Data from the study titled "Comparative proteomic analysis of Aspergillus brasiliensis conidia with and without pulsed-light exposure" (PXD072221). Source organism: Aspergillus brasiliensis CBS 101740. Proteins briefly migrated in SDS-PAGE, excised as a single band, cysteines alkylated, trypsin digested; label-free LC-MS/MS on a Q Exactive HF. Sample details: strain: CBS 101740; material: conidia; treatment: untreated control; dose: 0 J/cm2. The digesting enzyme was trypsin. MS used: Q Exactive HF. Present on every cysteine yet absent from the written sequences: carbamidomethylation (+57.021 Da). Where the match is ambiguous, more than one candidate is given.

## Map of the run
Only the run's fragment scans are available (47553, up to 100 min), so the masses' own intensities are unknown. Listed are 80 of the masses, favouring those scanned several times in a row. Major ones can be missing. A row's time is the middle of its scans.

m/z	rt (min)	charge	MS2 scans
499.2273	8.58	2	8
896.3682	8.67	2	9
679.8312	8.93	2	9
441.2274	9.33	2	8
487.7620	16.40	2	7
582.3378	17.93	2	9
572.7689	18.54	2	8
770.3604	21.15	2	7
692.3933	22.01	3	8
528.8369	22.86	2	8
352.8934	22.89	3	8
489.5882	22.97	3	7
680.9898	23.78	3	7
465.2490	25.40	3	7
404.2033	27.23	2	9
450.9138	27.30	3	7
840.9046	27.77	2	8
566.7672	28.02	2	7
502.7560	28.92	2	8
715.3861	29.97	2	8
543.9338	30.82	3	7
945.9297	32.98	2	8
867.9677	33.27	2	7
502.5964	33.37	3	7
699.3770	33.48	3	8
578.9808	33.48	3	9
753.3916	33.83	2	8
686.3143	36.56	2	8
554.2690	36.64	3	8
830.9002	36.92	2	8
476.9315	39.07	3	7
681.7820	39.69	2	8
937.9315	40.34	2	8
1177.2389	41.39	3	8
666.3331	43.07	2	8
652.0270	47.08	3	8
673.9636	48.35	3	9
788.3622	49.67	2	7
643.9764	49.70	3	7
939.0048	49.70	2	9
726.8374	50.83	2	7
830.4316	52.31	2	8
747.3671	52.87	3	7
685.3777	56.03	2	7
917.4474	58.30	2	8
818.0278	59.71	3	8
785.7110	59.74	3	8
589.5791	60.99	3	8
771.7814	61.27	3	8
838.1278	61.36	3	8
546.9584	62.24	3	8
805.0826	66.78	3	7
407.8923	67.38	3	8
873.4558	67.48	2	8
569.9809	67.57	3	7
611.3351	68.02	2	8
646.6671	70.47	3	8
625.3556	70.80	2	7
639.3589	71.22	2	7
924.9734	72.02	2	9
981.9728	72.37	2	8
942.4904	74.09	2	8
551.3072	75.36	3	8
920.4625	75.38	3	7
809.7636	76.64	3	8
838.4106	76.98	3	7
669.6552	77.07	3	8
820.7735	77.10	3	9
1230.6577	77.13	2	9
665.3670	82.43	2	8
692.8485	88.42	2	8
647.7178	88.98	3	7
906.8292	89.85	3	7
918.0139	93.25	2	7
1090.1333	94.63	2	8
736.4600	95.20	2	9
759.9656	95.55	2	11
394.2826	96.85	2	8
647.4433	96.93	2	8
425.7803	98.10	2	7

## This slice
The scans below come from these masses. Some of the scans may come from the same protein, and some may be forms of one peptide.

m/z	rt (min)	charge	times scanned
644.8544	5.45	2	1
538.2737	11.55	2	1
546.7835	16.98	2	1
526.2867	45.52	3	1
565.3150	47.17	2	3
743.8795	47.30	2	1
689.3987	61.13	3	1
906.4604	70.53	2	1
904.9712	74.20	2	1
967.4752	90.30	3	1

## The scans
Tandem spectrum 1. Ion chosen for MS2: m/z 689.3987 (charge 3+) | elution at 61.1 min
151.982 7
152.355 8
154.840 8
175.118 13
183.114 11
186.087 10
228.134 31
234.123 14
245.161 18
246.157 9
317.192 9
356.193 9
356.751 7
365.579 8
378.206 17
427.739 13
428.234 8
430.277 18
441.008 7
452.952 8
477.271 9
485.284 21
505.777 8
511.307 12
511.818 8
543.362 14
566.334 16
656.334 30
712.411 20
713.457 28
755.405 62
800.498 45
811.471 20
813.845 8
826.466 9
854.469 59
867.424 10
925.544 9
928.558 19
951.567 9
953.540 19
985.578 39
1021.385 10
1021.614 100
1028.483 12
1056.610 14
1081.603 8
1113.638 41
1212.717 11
What each peak is: 175.118 (y_1 +R); 246.157 (y_2 +A); 317.192 (y_3 +A); 430.277 (y_4 +I); 543.362 (y_5 +I); 713.457 (y_7 +GL); 800.498 (y_8 +S); 928.558 (y_9 +Q); 985.578 (y_10 +G); 1056.610 (y_11 +A); 1113.638 (y_12 +G); 1212.717 (y_13 +V); 656.334 (b_6); 755.405 (b_7 +V); 378.206 (b_7++); 854.469 (b_8 +V); 427.739 (b_8++); 953.540 (b_9 +V); 477.271 (b_9++); 505.777 (b_10++ +G); 1081.603 (b_11 +A); 925.544 (a_9); 186.087 (int(GQ))
Top hit: DRSPTVVVVGAGQSGLIIAAR
ID confidence: 0.99
From: FAD/NAD(P)-binding domain-containing protein (ASPBRDRAFT_30847, A0A1L9UHM4)
Probably mixed in: AGVQPLVNLPGVGR [z=2] - 228.134 (b_3); 356.193 (b_4); 485.284 (y_5); 712.411 (y_7); 1021.614 (y_10)

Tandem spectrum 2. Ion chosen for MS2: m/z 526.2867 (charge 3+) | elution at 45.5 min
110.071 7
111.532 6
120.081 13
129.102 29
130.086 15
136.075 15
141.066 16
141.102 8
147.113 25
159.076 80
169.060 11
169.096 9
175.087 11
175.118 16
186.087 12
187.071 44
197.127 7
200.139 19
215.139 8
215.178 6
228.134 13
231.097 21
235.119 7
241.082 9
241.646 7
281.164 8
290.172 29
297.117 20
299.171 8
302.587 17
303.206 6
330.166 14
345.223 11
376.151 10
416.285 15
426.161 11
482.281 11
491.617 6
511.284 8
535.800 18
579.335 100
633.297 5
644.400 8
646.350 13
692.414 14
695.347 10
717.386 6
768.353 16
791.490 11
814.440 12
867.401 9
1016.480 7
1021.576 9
What each peak is: 175.118 (y_1 +R); 345.223 (y_3 +GL); 482.281 (y_4 +H); 241.646 (y_4++); 579.335 (y_5 +P); 290.172 (y_5++); 692.414 (y_6 +L); 791.490 (y_7 +V); 1021.576 (y_9 +TE); 186.087 (b_2 +QG); 169.060 (b_2-NH3); 297.117 (b_3-NH3); 426.161 (b_4-NH3); 768.353 (b_7-H2O); 330.166 (int(TEV)); 110.071 (imm. H)
Top hit: QGQEITEVLPHGLR
ID confidence: 0.99
From: FAD/NAD(P)-binding domain-containing protein (ASPBRDRAFT_30847, A0A1L9UHM4)

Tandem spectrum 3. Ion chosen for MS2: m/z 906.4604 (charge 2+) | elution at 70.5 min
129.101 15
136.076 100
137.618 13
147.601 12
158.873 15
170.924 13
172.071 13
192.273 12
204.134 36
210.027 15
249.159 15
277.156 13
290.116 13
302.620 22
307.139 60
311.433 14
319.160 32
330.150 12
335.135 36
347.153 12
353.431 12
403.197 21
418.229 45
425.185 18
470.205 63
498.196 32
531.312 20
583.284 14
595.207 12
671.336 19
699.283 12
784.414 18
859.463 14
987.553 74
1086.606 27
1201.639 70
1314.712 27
What each peak is: 204.134 (y_2 +GK); 319.160 (y_3 +D); 418.229 (y_4 +V); 531.312 (y_5 +I); 987.553 (y_10); 1086.606 (y_11 +V); 1201.639 (y_12 +D); 1314.712 (y_13 +I); 172.071 (b_3 +GGG); 335.135 (b_4 +Y); 498.196 (b_5 +Y); 129.101 (y_1-H2O); 307.139 (a_4); 470.205 (a_5); 249.159 (int(YI-CO)); 277.156 (int(YI)); 136.076 (imm. Y)
Top hit: GGGYYIDVGASQLIVDGK
ID confidence: 0.99
From: FAD/NAD(P)-binding domain-containing protein (ASPBRDRAFT_30847, A0A1L9UHM4)

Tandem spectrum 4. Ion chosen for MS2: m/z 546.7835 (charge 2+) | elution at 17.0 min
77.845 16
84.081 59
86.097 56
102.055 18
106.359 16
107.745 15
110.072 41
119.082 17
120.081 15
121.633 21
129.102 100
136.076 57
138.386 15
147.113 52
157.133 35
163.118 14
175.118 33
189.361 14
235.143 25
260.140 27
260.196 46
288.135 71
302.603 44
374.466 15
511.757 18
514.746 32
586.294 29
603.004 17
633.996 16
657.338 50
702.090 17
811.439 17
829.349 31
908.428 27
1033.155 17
What each peak is: none made
Top hit: unknown

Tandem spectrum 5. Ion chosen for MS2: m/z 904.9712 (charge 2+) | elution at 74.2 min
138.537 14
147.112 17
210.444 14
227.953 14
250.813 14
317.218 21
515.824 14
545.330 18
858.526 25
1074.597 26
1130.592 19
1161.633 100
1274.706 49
What each peak is: 147.112 (y_1 +K); 317.218 (y_3 +GL); 545.330 (y_5 +DI); 858.526 (y_8 +SII); 1074.597 (y_10 +SE); 1161.633 (y_11 +S); 1274.706 (y_12 +I)
Top hit: SSTCVISSESIIDIGLK
ID confidence: 0.90
From: FAD/NAD(P)-binding domain-containing protein (ASPBRDRAFT_30847, A0A1L9UHM4)

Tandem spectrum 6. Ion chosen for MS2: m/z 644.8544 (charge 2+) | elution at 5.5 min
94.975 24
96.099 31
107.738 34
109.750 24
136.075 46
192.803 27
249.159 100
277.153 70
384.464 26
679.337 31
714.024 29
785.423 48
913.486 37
What each peak is: 785.423 (y_8); 913.486 (y_9 +Q); 277.153 (b_2 +YI); 249.159 (a_2); 136.075 (imm. Y)
Top hit: YIVQATGHSGKK
ID confidence: 0.90
From: FAD/NAD(P)-binding domain-containing protein (ASPBRDRAFT_30847, A0A1L9UHM4)

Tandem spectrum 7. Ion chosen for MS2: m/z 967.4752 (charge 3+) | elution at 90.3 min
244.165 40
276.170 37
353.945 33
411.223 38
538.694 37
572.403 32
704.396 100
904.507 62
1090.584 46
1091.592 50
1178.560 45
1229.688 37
What each peak is: 704.396 (y_6); 904.507 (y_8 +SI); 1090.584 (y_9 +W); 276.170 (y_2-H2O); 411.223 (int(IPAE)); 1091.592 (y_9 13C)
Top hit: GLYEEAGPGTEEADLYLWSIPAELFK with an M+2 precursor
ID confidence: 0.60
Other possibilities: another sequence or form (0.40)
From: FAD/NAD(P)-binding domain-containing protein (ASPBRDRAFT_30847, A0A1L9UHM4), if the peptide is right

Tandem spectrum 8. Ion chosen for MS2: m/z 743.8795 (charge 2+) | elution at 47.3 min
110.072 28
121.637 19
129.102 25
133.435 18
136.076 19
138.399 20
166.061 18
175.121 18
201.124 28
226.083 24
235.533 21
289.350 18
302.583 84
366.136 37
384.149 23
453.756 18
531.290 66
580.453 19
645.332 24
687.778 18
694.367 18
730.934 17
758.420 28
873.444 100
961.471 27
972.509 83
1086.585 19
What each peak is: 175.121 (y_1 +R); 531.290 (y_5); 645.332 (y_6 +N); 758.420 (y_7 +L); 873.444 (y_8 +D); 972.509 (y_9 +V); 226.083 (b_2-H2O); 384.149 (b_4-H2O)
Top hit: ENGTLVDLNPTTGR
ID confidence: 0.90
From: SnoaL-like domain-containing protein (ASPBRDRAFT_34423, A0A1L9U612)

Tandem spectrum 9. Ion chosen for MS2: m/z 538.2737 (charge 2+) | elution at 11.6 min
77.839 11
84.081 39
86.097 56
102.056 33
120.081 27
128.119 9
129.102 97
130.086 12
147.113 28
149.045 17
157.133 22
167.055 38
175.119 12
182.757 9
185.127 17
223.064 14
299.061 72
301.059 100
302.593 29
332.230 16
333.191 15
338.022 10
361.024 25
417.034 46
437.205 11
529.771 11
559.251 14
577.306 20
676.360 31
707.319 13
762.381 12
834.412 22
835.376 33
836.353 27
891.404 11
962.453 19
What each peak is: 147.113 (y_1 +K); 333.191 (y_2 +W); 762.381 (y_6); 891.404 (y_7 +E); 962.453 (y_8 +A); 185.127 (b_2 +LA); 129.102 (y_1-H2O); 130.086 (y_1-NH3); 437.205 (y_7-H2O++); 157.133 (a_2); 84.081 (imm. K-NH3); 86.097 (imm. L/I); 102.056 (imm. E)
Top hit: LAEKDGEWK
ID confidence: 0.90
From: FAD/NAD(P)-binding domain-containing protein (ASPBRDRAFT_30847, A0A1L9UHM4)

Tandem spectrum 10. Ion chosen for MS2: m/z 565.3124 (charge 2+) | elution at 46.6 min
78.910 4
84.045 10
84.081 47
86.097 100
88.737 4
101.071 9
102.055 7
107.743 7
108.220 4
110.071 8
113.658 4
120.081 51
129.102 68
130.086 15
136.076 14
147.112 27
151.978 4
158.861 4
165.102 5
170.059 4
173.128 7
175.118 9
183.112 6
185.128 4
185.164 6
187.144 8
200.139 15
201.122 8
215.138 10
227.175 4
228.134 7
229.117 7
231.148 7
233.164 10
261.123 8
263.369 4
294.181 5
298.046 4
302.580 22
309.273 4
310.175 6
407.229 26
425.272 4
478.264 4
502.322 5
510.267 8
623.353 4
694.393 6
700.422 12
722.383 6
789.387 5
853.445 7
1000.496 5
What each peak is: none made
Top hit: unknown

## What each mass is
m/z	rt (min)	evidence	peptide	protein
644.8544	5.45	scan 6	YIVQATGHSGKK	FAD/NAD(P)-binding domain-containing protein (A0A1L9UHM4)
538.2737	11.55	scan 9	LAEKDGEWK	FAD/NAD(P)-binding domain-containing protein (A0A1L9UHM4)
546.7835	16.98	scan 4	unlabelled	-
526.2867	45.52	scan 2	QGQEITEVLPHGLR	FAD/NAD(P)-binding domain-containing protein (A0A1L9UHM4)
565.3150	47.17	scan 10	unlabelled	-
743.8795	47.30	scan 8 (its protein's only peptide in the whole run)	ENGTLVDLNPTTGR	SnoaL-like domain-containing protein (A0A1L9U612) (rests on one peptide)
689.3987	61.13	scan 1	DRSPTVVVVGAGQSGLIIAAR	FAD/NAD(P)-binding domain-containing protein (A0A1L9UHM4)
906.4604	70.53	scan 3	GGGYYIDVGASQLIVDGK	FAD/NAD(P)-binding domain-containing protein (A0A1L9UHM4)
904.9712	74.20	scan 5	SSTCVISSESIIDIGLK	FAD/NAD(P)-binding domain-containing protein (A0A1L9UHM4)
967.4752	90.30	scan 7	GLYEEAGPGTEEADLYLWSIPAELFK with an M+2 precursor (uncertain)	FAD/NAD(P)-binding domain-containing protein (A0A1L9UHM4), if the peptide is right

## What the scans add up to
- Scans 1, 2, 3, 5, 6 and 9: 6 peptides of FAD/NAD(P)-binding domain-containing protein (ASPBRDRAFT_30847, A0A1L9UHM4). These scans cover residues 138-146, 195-215, 327-338, 401-417, 488-505 and 510-523 of its 615 residues. Scan 7 may belong here too.